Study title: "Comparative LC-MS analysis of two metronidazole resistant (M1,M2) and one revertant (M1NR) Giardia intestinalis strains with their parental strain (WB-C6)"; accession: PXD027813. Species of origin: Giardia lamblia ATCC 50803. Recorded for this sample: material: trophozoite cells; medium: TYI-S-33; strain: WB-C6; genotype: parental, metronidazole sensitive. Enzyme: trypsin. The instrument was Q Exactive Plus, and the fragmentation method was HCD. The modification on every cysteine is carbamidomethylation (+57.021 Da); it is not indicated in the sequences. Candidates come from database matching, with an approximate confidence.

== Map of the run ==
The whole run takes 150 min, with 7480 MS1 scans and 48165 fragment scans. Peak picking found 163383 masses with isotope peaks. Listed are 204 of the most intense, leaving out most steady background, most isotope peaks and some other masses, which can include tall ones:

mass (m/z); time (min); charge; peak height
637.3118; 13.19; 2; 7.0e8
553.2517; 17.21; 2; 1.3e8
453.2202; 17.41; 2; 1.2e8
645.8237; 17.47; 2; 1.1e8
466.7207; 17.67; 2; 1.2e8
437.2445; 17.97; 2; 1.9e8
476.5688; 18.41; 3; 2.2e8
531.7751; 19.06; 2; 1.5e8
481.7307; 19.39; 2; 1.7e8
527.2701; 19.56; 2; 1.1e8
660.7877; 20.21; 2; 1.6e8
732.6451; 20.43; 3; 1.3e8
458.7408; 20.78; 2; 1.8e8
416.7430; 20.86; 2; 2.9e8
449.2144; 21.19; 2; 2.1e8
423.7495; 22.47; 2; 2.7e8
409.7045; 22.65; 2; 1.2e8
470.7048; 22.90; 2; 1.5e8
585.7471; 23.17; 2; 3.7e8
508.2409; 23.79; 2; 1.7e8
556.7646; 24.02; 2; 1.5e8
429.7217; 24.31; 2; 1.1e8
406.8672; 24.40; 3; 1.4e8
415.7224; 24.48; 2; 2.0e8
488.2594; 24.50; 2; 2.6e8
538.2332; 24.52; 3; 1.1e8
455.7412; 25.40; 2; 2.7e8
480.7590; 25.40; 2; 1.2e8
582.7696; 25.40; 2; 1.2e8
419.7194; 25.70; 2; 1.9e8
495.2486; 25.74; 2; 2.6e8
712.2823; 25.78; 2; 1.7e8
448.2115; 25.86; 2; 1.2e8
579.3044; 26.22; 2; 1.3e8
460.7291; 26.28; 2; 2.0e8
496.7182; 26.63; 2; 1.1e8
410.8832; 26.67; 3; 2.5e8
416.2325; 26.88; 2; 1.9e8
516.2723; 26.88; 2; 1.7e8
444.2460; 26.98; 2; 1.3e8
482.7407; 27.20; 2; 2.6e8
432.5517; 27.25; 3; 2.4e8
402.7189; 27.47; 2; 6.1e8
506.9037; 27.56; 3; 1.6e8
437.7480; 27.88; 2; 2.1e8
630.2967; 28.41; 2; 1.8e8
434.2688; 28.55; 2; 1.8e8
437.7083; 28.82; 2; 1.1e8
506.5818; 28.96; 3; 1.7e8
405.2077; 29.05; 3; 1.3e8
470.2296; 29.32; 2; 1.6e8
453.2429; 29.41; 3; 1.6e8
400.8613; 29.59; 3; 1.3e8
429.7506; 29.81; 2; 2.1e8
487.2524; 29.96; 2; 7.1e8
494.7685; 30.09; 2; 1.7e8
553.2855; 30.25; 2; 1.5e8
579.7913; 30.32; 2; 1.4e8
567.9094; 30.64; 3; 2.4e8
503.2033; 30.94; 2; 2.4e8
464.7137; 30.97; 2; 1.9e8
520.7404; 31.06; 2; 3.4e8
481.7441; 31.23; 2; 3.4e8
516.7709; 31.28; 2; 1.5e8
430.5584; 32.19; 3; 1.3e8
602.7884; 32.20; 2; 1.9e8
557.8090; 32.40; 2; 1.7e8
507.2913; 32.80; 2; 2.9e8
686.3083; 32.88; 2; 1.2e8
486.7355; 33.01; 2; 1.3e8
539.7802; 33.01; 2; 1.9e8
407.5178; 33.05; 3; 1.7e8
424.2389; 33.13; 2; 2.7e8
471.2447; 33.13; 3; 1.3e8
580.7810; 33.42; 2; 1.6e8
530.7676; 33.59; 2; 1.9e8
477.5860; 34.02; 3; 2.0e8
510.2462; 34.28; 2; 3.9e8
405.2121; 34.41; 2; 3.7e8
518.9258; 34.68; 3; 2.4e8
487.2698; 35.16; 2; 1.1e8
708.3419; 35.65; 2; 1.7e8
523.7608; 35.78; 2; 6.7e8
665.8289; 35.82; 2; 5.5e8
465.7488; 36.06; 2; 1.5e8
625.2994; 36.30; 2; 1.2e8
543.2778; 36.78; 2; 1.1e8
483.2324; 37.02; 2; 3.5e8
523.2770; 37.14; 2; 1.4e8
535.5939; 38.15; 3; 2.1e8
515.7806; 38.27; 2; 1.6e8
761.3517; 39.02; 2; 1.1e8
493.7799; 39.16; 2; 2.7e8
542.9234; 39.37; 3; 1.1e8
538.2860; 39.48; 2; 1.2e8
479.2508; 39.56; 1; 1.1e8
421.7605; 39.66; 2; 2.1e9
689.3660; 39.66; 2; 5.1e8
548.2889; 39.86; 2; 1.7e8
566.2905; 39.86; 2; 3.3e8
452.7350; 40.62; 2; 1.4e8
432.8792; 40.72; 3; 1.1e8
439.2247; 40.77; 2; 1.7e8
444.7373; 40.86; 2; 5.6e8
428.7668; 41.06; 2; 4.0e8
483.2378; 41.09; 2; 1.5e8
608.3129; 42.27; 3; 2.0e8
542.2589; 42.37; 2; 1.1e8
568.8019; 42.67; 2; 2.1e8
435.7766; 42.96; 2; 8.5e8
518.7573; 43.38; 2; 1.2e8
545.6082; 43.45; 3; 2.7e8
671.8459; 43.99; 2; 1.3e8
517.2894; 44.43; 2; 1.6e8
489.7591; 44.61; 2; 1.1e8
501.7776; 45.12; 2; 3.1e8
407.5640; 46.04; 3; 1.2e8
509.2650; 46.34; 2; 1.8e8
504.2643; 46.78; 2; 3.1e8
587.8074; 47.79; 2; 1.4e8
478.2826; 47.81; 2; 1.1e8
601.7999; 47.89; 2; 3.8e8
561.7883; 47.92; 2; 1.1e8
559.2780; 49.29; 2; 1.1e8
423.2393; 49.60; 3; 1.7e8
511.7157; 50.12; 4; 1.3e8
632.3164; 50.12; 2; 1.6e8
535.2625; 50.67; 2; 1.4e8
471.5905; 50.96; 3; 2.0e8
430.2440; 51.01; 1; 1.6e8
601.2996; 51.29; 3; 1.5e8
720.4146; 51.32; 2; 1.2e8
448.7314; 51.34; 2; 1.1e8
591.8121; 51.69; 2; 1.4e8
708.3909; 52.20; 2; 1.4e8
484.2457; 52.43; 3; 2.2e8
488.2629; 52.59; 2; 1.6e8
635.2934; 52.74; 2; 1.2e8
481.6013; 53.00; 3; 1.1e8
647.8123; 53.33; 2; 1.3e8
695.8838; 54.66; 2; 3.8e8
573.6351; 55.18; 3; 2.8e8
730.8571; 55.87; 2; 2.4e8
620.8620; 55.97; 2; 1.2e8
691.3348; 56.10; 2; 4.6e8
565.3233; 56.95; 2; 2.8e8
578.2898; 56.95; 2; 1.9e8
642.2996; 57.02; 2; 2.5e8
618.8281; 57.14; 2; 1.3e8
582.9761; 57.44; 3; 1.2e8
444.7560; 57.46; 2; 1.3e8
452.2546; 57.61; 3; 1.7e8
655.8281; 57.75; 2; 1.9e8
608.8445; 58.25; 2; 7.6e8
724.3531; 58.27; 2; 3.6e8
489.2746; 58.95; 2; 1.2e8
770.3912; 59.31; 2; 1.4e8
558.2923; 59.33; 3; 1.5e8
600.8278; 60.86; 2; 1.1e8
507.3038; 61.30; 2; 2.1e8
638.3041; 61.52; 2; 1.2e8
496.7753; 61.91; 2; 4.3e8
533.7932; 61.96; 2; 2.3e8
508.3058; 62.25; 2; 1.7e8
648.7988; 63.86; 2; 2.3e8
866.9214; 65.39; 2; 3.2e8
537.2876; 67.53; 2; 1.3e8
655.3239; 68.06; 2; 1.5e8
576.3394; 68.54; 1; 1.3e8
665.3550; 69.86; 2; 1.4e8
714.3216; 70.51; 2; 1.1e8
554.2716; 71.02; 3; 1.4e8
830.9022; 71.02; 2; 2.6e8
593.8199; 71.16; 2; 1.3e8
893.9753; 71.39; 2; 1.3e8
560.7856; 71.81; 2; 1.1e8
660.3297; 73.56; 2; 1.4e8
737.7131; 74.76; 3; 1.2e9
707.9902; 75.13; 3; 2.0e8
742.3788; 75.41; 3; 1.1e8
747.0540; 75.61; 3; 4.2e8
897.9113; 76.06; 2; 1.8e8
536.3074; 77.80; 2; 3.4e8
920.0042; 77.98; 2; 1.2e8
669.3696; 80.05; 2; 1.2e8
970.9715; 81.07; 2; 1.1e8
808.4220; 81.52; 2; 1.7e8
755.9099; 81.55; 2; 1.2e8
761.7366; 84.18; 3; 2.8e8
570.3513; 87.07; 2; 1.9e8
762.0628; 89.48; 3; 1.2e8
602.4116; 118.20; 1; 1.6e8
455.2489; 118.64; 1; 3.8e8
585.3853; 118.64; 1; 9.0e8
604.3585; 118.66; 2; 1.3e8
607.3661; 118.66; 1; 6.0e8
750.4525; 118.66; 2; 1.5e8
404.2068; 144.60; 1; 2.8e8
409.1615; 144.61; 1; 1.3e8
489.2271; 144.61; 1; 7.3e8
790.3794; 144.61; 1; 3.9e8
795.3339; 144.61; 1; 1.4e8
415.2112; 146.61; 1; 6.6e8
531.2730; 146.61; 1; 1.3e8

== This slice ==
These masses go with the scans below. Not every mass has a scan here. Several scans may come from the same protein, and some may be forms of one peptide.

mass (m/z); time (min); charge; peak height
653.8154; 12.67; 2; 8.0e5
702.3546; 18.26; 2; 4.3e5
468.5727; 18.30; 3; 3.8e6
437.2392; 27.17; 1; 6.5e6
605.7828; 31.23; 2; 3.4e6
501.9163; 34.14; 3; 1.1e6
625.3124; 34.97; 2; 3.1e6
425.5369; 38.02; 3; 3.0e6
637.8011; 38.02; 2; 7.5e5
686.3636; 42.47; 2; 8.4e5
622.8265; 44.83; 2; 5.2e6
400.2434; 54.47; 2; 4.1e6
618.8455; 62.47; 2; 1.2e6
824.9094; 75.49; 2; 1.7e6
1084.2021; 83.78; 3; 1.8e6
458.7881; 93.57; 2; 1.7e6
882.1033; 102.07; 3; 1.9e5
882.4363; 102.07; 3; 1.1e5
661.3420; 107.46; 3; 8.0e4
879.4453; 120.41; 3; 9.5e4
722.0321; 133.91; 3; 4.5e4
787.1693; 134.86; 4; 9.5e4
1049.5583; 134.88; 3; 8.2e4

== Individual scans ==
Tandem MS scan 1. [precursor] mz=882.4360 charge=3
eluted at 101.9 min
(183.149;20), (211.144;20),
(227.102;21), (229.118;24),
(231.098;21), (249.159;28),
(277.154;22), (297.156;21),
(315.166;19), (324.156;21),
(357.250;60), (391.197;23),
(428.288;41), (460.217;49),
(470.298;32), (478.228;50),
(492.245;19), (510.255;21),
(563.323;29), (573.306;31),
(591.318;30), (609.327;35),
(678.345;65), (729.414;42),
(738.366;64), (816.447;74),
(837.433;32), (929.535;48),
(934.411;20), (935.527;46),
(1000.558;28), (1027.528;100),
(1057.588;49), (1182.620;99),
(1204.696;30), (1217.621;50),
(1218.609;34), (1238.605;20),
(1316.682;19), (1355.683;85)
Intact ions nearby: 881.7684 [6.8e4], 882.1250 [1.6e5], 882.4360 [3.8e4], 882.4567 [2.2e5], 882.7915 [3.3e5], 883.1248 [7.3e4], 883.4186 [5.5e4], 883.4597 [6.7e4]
Ions assigned:
1000.558: y8
1355.683: y11
678.345: y11^2
Matches:
- GMIDTATAGTNVGVPEEQNIEDLLR as its M+2 isotope (prob. 55%)
- something else (prob. 45%)
Protein: Coiled-coil protein (GL50803_003409, A8BCK3), if the peptide is right

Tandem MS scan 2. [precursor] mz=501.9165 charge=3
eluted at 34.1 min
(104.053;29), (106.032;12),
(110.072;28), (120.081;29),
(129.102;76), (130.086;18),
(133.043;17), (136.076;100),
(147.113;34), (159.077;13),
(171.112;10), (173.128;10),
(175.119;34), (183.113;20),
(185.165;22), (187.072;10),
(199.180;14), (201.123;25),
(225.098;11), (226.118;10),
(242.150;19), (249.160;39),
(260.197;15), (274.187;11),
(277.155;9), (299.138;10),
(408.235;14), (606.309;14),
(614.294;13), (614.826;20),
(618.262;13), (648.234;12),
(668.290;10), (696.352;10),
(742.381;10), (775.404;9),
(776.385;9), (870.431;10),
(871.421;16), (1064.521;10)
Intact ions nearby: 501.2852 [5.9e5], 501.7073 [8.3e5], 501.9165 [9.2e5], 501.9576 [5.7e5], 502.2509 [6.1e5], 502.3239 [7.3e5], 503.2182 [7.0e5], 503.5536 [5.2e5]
Ions assigned:
147.113: y1
606.309: y5
1064.521: y10
614.294: y11^2
277.155: b2
129.102: y1-H2O
130.086: y1-NH3
249.160: a2
136.076: immonium Y
Matches:
- LYYGSNSIDESKK (prob. 90%)
Protein: Outer dynein arm-docking complex subunit 4 (GL50803_0015549, A8BZ45)

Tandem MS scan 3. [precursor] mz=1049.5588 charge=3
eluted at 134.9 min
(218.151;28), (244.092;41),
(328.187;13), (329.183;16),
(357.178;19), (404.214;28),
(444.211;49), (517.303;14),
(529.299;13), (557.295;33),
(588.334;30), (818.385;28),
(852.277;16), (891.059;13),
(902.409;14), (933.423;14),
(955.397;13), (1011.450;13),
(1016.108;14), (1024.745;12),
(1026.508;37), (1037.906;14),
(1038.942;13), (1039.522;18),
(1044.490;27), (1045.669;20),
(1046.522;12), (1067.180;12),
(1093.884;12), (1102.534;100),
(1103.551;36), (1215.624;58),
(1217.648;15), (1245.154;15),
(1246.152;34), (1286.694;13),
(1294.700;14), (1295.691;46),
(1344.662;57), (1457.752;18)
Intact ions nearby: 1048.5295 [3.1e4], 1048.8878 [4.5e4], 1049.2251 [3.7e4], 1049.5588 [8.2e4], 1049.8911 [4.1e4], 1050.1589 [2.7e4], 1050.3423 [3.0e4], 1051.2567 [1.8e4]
Ions assigned:
218.151: y2
404.214: y4
517.303: y5
588.334: y6
818.385: y8
1102.534: y11
1215.624: y12
1344.662: y13
1457.752: y14
1039.522: y19^2
1103.551: y20^2
1245.154: y23^2
1294.700: y24^2
329.183: b3
444.211: b4
557.295: b5
1286.694: b12-NH3
529.299: a5
244.092: int. QD
328.187: int. DIV
357.178: int. QDI
Matches:
- TVQDIVGLIQHVQQQIELGNLDDALADAK as its M+2 isotope (prob. 99%)
Protein: Outer dynein arm-docking complex subunit 4 (GL50803_0015549, A8BZ45)

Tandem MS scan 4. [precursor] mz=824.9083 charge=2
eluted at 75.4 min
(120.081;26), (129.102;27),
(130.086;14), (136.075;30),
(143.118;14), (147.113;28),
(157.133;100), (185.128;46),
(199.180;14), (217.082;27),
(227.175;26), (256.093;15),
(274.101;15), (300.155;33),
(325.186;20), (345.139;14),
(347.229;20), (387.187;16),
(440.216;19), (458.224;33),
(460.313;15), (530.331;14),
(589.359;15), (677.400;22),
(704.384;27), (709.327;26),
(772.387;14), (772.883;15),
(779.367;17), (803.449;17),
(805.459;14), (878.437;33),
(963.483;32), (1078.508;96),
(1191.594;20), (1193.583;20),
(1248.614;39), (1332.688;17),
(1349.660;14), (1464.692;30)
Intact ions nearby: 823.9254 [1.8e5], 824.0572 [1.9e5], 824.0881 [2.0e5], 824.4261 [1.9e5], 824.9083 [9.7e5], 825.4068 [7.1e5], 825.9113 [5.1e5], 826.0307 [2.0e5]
Ions assigned:
147.113: y1
347.229: y3
460.313: y4
589.359: y5
704.384: y6
803.449: y7
963.483: y8
1078.508: y9
1191.594: y10
1248.614: y11
1349.660: y12
1464.692: y13
185.128: b2
300.155: b3
458.224: b5
129.102: y1-H2O
130.086: y1-NH3
440.216: b5-H2O
157.133: a2
217.082: int. DT
256.093: int. DTG-H2O
274.101: int. DTG
387.187: int. IDTG
Matches:
- AIDTGIDCVDELTVK (prob. 99%)
Protein: Outer dynein arm-docking complex subunit 4 (GL50803_0015549, A8BZ45)

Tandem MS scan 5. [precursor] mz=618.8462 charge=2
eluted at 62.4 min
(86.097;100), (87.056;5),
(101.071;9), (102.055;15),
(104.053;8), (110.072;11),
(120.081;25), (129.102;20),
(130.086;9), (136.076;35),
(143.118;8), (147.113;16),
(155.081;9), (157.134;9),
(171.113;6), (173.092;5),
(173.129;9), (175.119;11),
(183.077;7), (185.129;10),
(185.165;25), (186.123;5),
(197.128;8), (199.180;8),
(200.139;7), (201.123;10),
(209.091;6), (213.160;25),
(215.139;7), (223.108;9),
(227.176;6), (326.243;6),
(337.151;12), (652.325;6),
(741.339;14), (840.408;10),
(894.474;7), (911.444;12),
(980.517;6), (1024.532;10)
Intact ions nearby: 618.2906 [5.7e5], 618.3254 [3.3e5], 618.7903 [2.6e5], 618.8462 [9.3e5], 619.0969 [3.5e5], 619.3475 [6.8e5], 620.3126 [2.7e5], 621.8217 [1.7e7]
Ions assigned:
147.113: y1
741.339: y7
840.408: y8
911.444: y9
1024.532: y10
213.160: b2
326.243: b3
129.102: y1-H2O
130.086: y1-NH3
200.139: y2-H2O
201.123: y2-NH3
185.165: a2
143.118: int. AV-CO
157.134: int. LA-CO
171.113: int. AV
185.129: int. LA
199.180: int. LL-CO
227.176: int. LL
86.097: immonium L/I
136.076: immonium Y
Matches:
- VLLAVGDYTSAK (prob. 90%)
Protein: Outer dynein arm-docking complex subunit 4 (GL50803_0015549, A8BZ45)

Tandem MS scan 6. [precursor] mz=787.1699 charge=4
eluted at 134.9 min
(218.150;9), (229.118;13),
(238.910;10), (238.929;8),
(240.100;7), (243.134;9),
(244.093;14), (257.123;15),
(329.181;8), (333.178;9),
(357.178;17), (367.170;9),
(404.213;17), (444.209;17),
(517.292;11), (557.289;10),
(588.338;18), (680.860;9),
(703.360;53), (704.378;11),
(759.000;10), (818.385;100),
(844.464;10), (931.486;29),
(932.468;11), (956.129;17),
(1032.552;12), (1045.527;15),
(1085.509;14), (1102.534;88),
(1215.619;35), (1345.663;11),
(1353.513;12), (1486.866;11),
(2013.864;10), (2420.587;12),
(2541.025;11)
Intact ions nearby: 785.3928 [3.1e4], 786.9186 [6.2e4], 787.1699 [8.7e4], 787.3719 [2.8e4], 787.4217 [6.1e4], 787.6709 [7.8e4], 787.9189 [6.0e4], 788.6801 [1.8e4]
Ions assigned:
218.150: y2
333.178: y3
404.213: y4
517.292: y5
588.338: y6
703.360: y7
818.385: y8
931.486: y9
1045.527: y10
1102.534: y11
1215.619: y12
329.181: b3
444.209: b4
557.289: b5
844.464: b15^2
1085.509: y11-NH3
229.118: int. DI
243.134: int. IE
244.093: int. QD
257.123: int. QQ
357.178: int. QDI
Matches:
- TVQDIVGLIQHVQQQIELGNLDDALADAK as its M+1 isotope (prob. 99%)
Protein: Outer dynein arm-docking complex subunit 4 (GL50803_0015549, A8BZ45)

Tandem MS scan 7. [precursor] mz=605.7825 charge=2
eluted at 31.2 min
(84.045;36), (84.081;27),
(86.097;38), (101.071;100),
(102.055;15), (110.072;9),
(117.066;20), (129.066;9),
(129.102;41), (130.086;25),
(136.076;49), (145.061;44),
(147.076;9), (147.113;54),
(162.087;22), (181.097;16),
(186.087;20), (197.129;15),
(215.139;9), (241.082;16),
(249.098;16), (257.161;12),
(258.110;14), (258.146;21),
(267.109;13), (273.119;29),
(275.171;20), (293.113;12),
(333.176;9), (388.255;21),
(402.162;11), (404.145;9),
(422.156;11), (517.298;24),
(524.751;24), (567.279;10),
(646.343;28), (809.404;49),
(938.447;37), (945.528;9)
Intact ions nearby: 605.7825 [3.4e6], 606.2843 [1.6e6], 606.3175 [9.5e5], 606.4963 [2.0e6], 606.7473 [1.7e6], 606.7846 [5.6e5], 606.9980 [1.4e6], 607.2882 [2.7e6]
Ions assigned:
147.113: y1
275.171: y2
388.255: y3
517.298: y4
646.343: y5
809.404: y6
938.447: y7
145.061: b2
273.119: b3
402.162: b4
129.102: y1-H2O
130.086: y1-NH3
257.161: y2-H2O
258.146: y2-NH3
524.751: y8-H2O^2
117.066: a2
186.087: int. GQ
258.110: int. QE
293.113: int. EY
404.145: int. EYE-H2O
422.156: int. EYE
84.045: immonium E-H2O
84.081: immonium K-NH3
86.097: immonium L/I
101.071: immonium Q
102.055: immonium E
136.076: immonium Y
Matches:
- SGQEYEELQK (prob. 99%)
Protein: Coiled-coil protein (GL50803_003409, A8BCK3)

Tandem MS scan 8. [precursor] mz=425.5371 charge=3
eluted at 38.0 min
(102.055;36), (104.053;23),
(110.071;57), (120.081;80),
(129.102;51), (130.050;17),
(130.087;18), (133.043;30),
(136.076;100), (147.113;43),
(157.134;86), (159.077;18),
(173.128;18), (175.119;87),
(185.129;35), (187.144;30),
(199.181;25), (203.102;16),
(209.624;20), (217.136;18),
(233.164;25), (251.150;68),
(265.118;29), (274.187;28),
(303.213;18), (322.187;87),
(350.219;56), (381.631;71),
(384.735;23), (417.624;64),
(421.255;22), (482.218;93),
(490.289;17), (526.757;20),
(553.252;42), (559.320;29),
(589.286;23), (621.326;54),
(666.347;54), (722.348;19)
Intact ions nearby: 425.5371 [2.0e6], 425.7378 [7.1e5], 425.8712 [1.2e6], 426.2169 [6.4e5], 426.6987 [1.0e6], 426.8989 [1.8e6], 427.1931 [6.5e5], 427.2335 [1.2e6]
Ions assigned:
175.119: y1
322.187: y2
482.218: y3
553.252: y4
251.150: b2
350.219: b3
421.255: b4
722.348: b7
102.055: immonium E
110.071: immonium H
120.081: immonium F
133.043: immonium C(cam)
Matches:
- LHVAEGDACFR (prob. 99%)
Protein: Outer dynein arm-docking complex subunit 4 (GL50803_0015549, A8BZ45)

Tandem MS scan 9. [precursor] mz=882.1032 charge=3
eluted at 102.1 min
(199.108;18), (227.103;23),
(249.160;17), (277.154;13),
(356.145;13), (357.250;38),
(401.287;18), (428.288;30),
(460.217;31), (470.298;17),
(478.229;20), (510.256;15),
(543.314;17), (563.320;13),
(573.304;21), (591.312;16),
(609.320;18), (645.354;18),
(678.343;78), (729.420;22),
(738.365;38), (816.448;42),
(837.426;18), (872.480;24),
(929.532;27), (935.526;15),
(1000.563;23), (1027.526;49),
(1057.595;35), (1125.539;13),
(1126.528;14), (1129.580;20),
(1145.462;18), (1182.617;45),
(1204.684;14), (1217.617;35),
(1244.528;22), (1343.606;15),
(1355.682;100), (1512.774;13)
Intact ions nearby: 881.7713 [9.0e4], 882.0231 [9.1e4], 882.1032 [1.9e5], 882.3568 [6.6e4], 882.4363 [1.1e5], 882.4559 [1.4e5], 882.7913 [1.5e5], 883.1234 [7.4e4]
Ions assigned:
401.287: y3
645.354: y5
872.480: y7
1129.580: y9
1355.682: y11
678.343: y11^2
356.145: int. PEE
Matches:
- GMIDTATAGTNVGVPEEQNIEDLLR as its M+1 isotope (prob. 60%)
- something else (prob. 40%)
Protein: Coiled-coil protein (GL50803_003409, A8BCK3), if the peptide is right

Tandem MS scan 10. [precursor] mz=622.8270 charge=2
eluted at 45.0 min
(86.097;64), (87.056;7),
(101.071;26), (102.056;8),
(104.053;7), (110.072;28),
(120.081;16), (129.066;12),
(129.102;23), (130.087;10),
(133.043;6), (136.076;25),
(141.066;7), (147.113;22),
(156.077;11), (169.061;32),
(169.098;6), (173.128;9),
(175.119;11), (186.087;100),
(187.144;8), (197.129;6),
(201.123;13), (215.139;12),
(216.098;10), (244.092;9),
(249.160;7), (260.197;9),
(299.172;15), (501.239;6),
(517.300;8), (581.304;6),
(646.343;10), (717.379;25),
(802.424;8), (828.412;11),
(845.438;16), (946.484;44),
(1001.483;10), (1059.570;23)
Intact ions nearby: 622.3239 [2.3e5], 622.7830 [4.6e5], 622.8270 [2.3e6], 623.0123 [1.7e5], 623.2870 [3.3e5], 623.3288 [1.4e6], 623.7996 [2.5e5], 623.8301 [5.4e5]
Ions assigned:
147.113: y1
260.197: y2
517.300: y4
646.343: y5
717.379: y6
845.438: y7
946.484: y8
1059.570: y9
186.087: b2
299.172: b3
129.102: y1-H2O
130.087: y1-NH3
828.412: y7-NH3
169.061: b2-NH3
581.304: b6-H2O
187.144: int. LT-CO
197.129: int. LT-H2O
215.139: int. LT
86.097: immonium L/I
101.071: immonium Q
102.056: immonium E
Matches:
- GQLTQAEQELK (prob. 99%)
Protein: Coiled-coil protein (GL50803_003409, A8BCK3)

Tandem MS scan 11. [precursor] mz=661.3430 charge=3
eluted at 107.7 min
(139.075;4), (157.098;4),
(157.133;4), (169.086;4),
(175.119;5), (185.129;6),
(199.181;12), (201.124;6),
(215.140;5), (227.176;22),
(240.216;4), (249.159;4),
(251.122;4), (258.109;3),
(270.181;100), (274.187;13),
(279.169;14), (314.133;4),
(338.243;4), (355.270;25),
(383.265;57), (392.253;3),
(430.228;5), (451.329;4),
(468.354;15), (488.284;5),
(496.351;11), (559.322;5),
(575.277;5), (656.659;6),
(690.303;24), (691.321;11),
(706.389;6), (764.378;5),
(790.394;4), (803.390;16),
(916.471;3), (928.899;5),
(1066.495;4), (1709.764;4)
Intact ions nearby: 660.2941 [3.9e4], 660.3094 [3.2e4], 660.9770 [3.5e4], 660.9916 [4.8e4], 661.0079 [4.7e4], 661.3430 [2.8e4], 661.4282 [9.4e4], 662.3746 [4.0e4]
Ions assigned:
175.119: y1
488.284: y4
559.322: y5
706.389: y6
185.129: b2
157.133: a2
Matches:
- ALAAYDLAIDDAAFAAIER as its M+2 isotope (prob. 90%)
Protein: Coiled-coil protein (GL50803_003409, A8BCK3)

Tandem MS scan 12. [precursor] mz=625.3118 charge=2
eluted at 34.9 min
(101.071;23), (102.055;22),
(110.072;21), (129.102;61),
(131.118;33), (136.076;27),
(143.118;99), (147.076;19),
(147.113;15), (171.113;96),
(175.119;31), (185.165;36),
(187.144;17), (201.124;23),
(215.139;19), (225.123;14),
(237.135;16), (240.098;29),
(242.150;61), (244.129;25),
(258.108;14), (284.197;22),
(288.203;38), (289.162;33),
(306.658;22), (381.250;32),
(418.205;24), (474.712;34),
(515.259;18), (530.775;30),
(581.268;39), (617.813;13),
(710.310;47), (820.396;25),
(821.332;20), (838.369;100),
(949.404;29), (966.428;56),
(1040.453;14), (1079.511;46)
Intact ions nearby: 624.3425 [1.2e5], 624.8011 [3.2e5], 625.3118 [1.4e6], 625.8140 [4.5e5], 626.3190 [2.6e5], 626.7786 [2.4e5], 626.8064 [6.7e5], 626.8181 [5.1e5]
Ions assigned:
175.119: y1
289.162: y2
418.205: y3
581.268: y4
710.310: y5
838.369: y6
966.428: y7
1079.511: y8
171.113: b2
284.197: b3
949.404: y7-NH3
474.712: y7-H2O^2
143.118: a2
240.098: int. QE-H2O
242.150: int. LQ
258.108: int. QE
101.071: immonium Q
102.055: immonium E
136.076: immonium Y
Matches:
- AVLQQEYENR (prob. 99%)
Protein: Coiled-coil protein (GL50803_003409, A8BCK3)

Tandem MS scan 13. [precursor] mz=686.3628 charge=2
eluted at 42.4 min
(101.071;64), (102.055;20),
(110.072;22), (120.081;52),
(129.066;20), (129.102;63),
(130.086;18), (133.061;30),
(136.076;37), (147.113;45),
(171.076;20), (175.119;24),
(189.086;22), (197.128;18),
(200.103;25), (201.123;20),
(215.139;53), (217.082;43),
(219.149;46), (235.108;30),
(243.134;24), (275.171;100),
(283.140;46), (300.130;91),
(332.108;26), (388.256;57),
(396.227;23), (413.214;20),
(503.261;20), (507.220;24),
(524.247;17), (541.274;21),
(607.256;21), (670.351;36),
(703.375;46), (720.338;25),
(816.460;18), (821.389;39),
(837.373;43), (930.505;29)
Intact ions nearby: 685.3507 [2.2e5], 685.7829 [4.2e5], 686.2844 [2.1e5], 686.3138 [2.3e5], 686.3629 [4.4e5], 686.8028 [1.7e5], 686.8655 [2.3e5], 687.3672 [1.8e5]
Ions assigned:
147.113: y1
275.171: y2
503.261: y4
703.375: y6
816.460: y7
930.505: y8
243.134: b2
129.102: y1-H2O
130.086: y1-NH3
102.055: a1
215.139: a2
101.071: immonium Q
Matches:
- ELAQNLSINNQK (prob. 99%)
Protein: Coiled-coil protein (GL50803_003409, A8BCK3)

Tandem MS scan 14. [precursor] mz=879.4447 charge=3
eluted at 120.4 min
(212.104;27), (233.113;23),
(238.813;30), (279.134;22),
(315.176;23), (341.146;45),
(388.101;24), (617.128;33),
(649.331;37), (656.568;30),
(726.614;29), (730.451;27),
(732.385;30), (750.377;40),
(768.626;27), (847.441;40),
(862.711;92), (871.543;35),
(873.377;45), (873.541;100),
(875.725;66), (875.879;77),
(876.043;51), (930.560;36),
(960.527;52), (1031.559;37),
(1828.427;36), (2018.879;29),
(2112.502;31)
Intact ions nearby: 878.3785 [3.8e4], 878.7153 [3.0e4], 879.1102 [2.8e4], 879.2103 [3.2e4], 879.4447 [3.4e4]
Ions assigned:
960.527: y9
1031.559: y10
649.331: b6
750.377: b7
847.441: b8
732.385: b7-H2O
341.146: int. PNE
Matches:
- APSFFVTPDSTPNELALDALCLAGK as its M+2 isotope (prob. 60%)
- something else (prob. 40%)
Protein: Outer dynein arm-docking complex subunit 4 (GL50803_0015549, A8BZ45), if the peptide is right

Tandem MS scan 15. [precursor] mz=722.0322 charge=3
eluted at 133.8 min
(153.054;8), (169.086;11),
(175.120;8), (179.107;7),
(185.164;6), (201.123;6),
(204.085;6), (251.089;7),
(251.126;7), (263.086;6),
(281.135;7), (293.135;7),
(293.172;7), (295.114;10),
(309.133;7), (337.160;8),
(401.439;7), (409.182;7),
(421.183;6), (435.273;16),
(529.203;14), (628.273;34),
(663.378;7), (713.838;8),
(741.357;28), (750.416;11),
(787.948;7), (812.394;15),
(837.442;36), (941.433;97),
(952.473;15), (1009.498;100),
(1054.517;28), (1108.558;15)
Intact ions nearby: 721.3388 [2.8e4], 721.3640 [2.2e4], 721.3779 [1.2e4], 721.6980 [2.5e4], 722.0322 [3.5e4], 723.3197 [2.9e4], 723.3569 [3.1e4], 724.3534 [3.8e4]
Ions assigned:
175.120: y1
435.273: y3
663.378: y5
750.416: y6
837.442: y7
952.473: y8
1009.498: y9
1108.558: y10
529.203: b4
628.273: b5
741.357: b6
812.394: b7
941.433: b8
1054.517: b9
201.123: int. SL
Matches:
- DFHEVLAELVGDSSLDLFR as its M+2 isotope (prob. 99%)
Protein: Coiled-coil protein (GL50803_003409, A8BCK3)

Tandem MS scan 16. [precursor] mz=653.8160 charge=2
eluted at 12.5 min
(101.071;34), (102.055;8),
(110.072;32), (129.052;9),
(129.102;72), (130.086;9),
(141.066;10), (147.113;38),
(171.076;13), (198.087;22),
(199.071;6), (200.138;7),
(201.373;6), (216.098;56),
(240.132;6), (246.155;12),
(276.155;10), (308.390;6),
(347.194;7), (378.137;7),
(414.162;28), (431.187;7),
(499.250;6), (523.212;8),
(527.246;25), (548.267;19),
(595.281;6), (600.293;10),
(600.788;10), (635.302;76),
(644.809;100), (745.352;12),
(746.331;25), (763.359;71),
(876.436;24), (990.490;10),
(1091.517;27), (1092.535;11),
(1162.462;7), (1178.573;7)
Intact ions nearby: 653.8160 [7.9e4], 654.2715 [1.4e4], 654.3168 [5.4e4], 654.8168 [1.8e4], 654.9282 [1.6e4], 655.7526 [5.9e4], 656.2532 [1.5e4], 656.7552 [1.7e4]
Ions assigned:
147.113: y1
276.155: y2
347.194: y3
548.267: y5
635.302: y6
763.359: y7
876.436: y8
990.490: y9
1091.517: y10
1178.573: y11
216.098: b2
431.187: b4
129.102: y1-H2O
130.086: y1-NH3
745.352: y7-H2O
746.331: y7-NH3
198.087: b2-H2O
199.071: b2-NH3
414.162: b4-NH3
527.246: b5-NH3
101.071: a1
644.809: prec-H2O^2
102.055: immonium E
Matches:
- QSTNLQSSNAEK (prob. 99%)
Protein: Coiled-coil protein (GL50803_003409, A8BCK3)

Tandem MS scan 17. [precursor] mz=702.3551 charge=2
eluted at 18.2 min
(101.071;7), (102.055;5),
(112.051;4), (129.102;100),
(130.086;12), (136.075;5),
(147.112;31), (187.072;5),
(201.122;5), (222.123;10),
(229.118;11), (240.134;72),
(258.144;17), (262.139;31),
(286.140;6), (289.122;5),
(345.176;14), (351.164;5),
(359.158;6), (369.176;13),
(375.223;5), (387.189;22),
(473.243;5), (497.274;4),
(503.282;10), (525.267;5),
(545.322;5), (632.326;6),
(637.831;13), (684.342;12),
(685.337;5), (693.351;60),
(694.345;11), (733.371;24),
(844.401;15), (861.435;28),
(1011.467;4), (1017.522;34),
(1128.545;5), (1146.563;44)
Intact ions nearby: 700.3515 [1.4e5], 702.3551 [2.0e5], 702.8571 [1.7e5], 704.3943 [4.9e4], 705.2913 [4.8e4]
Ions assigned:
147.112: y1
262.139: y2
375.223: y3
503.282: y4
632.326: y5
733.371: y6
861.435: y7
1017.522: y9
1146.563: y10
637.831: y11^2
258.144: b2
387.189: b3
129.102: y1-H2O
130.086: y1-NH3
844.401: y7-NH3
1128.545: y10-H2O
240.134: b2-H2O
369.176: b3-H2O
525.267: b5-H2O
1011.467: b9-H2O
102.055: a1
693.351: prec-H2O^2
187.072: int. EG
201.122: int. ID-CO
229.118: int. ID
286.140: int. EGV
359.158: int. QTE
101.071: immonium Q
Matches:
- EKEGVQTEQIDK (prob. 99%)
Protein: Coiled-coil protein (GL50803_003409, A8BCK3)

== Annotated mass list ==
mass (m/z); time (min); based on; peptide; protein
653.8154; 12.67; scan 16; QSTNLQSSNAEK; Coiled-coil protein (A8BCK3)
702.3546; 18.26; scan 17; EKEGVQTEQIDK; Coiled-coil protein (A8BCK3)
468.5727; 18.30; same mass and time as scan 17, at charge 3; EKEGVQTEQIDK; Coiled-coil protein (A8BCK3)
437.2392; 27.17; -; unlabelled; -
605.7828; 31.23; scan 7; SGQEYEELQK; Coiled-coil protein (A8BCK3)
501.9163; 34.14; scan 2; LYYGSNSIDESKK; Outer dynein arm-docking complex subunit 4 (A8BZ45)
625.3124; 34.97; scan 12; AVLQQEYENR; Coiled-coil protein (A8BCK3)
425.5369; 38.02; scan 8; LHVAEGDACFR; Outer dynein arm-docking complex subunit 4 (A8BZ45)
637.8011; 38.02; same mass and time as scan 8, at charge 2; LHVAEGDACFR; Outer dynein arm-docking complex subunit 4 (A8BZ45)
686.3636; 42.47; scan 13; ELAQNLSINNQK; Coiled-coil protein (A8BCK3)
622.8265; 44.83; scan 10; GQLTQAEQELK; Coiled-coil protein (A8BCK3)
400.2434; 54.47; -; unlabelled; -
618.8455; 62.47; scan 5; VLLAVGDYTSAK; Outer dynein arm-docking complex subunit 4 (A8BZ45)
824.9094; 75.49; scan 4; AIDTGIDCVDELTVK; Outer dynein arm-docking complex subunit 4 (A8BZ45)
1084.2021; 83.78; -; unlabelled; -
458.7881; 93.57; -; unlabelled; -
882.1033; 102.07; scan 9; GMIDTATAGTNVGVPEEQNIEDLLR as its M+1 isotope (uncertain); Coiled-coil protein (A8BCK3), if the peptide is right
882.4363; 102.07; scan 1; GMIDTATAGTNVGVPEEQNIEDLLR as its M+2 isotope (uncertain); Coiled-coil protein (A8BCK3), if the peptide is right
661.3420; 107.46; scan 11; ALAAYDLAIDDAAFAAIER as its M+2 isotope; Coiled-coil protein (A8BCK3)
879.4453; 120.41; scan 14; APSFFVTPDSTPNELALDALCLAGK as its M+2 isotope (uncertain); Outer dynein arm-docking complex subunit 4 (A8BZ45), if the peptide is right
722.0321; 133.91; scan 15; DFHEVLAELVGDSSLDLFR as its M+2 isotope; Coiled-coil protein (A8BCK3)
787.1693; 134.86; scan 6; TVQDIVGLIQHVQQQIELGNLDDALADAK as its M+1 isotope; Outer dynein arm-docking complex subunit 4 (A8BZ45)
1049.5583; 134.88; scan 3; TVQDIVGLIQHVQQQIELGNLDDALADAK as its M+2 isotope; Outer dynein arm-docking complex subunit 4 (A8BZ45)

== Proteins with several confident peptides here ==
- Scans 2, 3, 4, 5, 6 and 8: 5 peptides of Outer dynein arm-docking complex subunit 4 (GL50803_0015549, A8BZ45). These scans cover residues 14-24, 129-143, 426-454, 530-541 and 653-665 of its 745 residues. Scan 14 may belong here too.
- Scans 7, 10, 11, 12, 13, 15, 16 and 17: 8 peptides of Coiled-coil protein (GL50803_003409, A8BCK3). These scans cover residues 14-51, 77-88, 122-133, 170-179, 274-283, 308-319 and 370-380 of its 900 residues. Scans 1 and 9 may belong here too.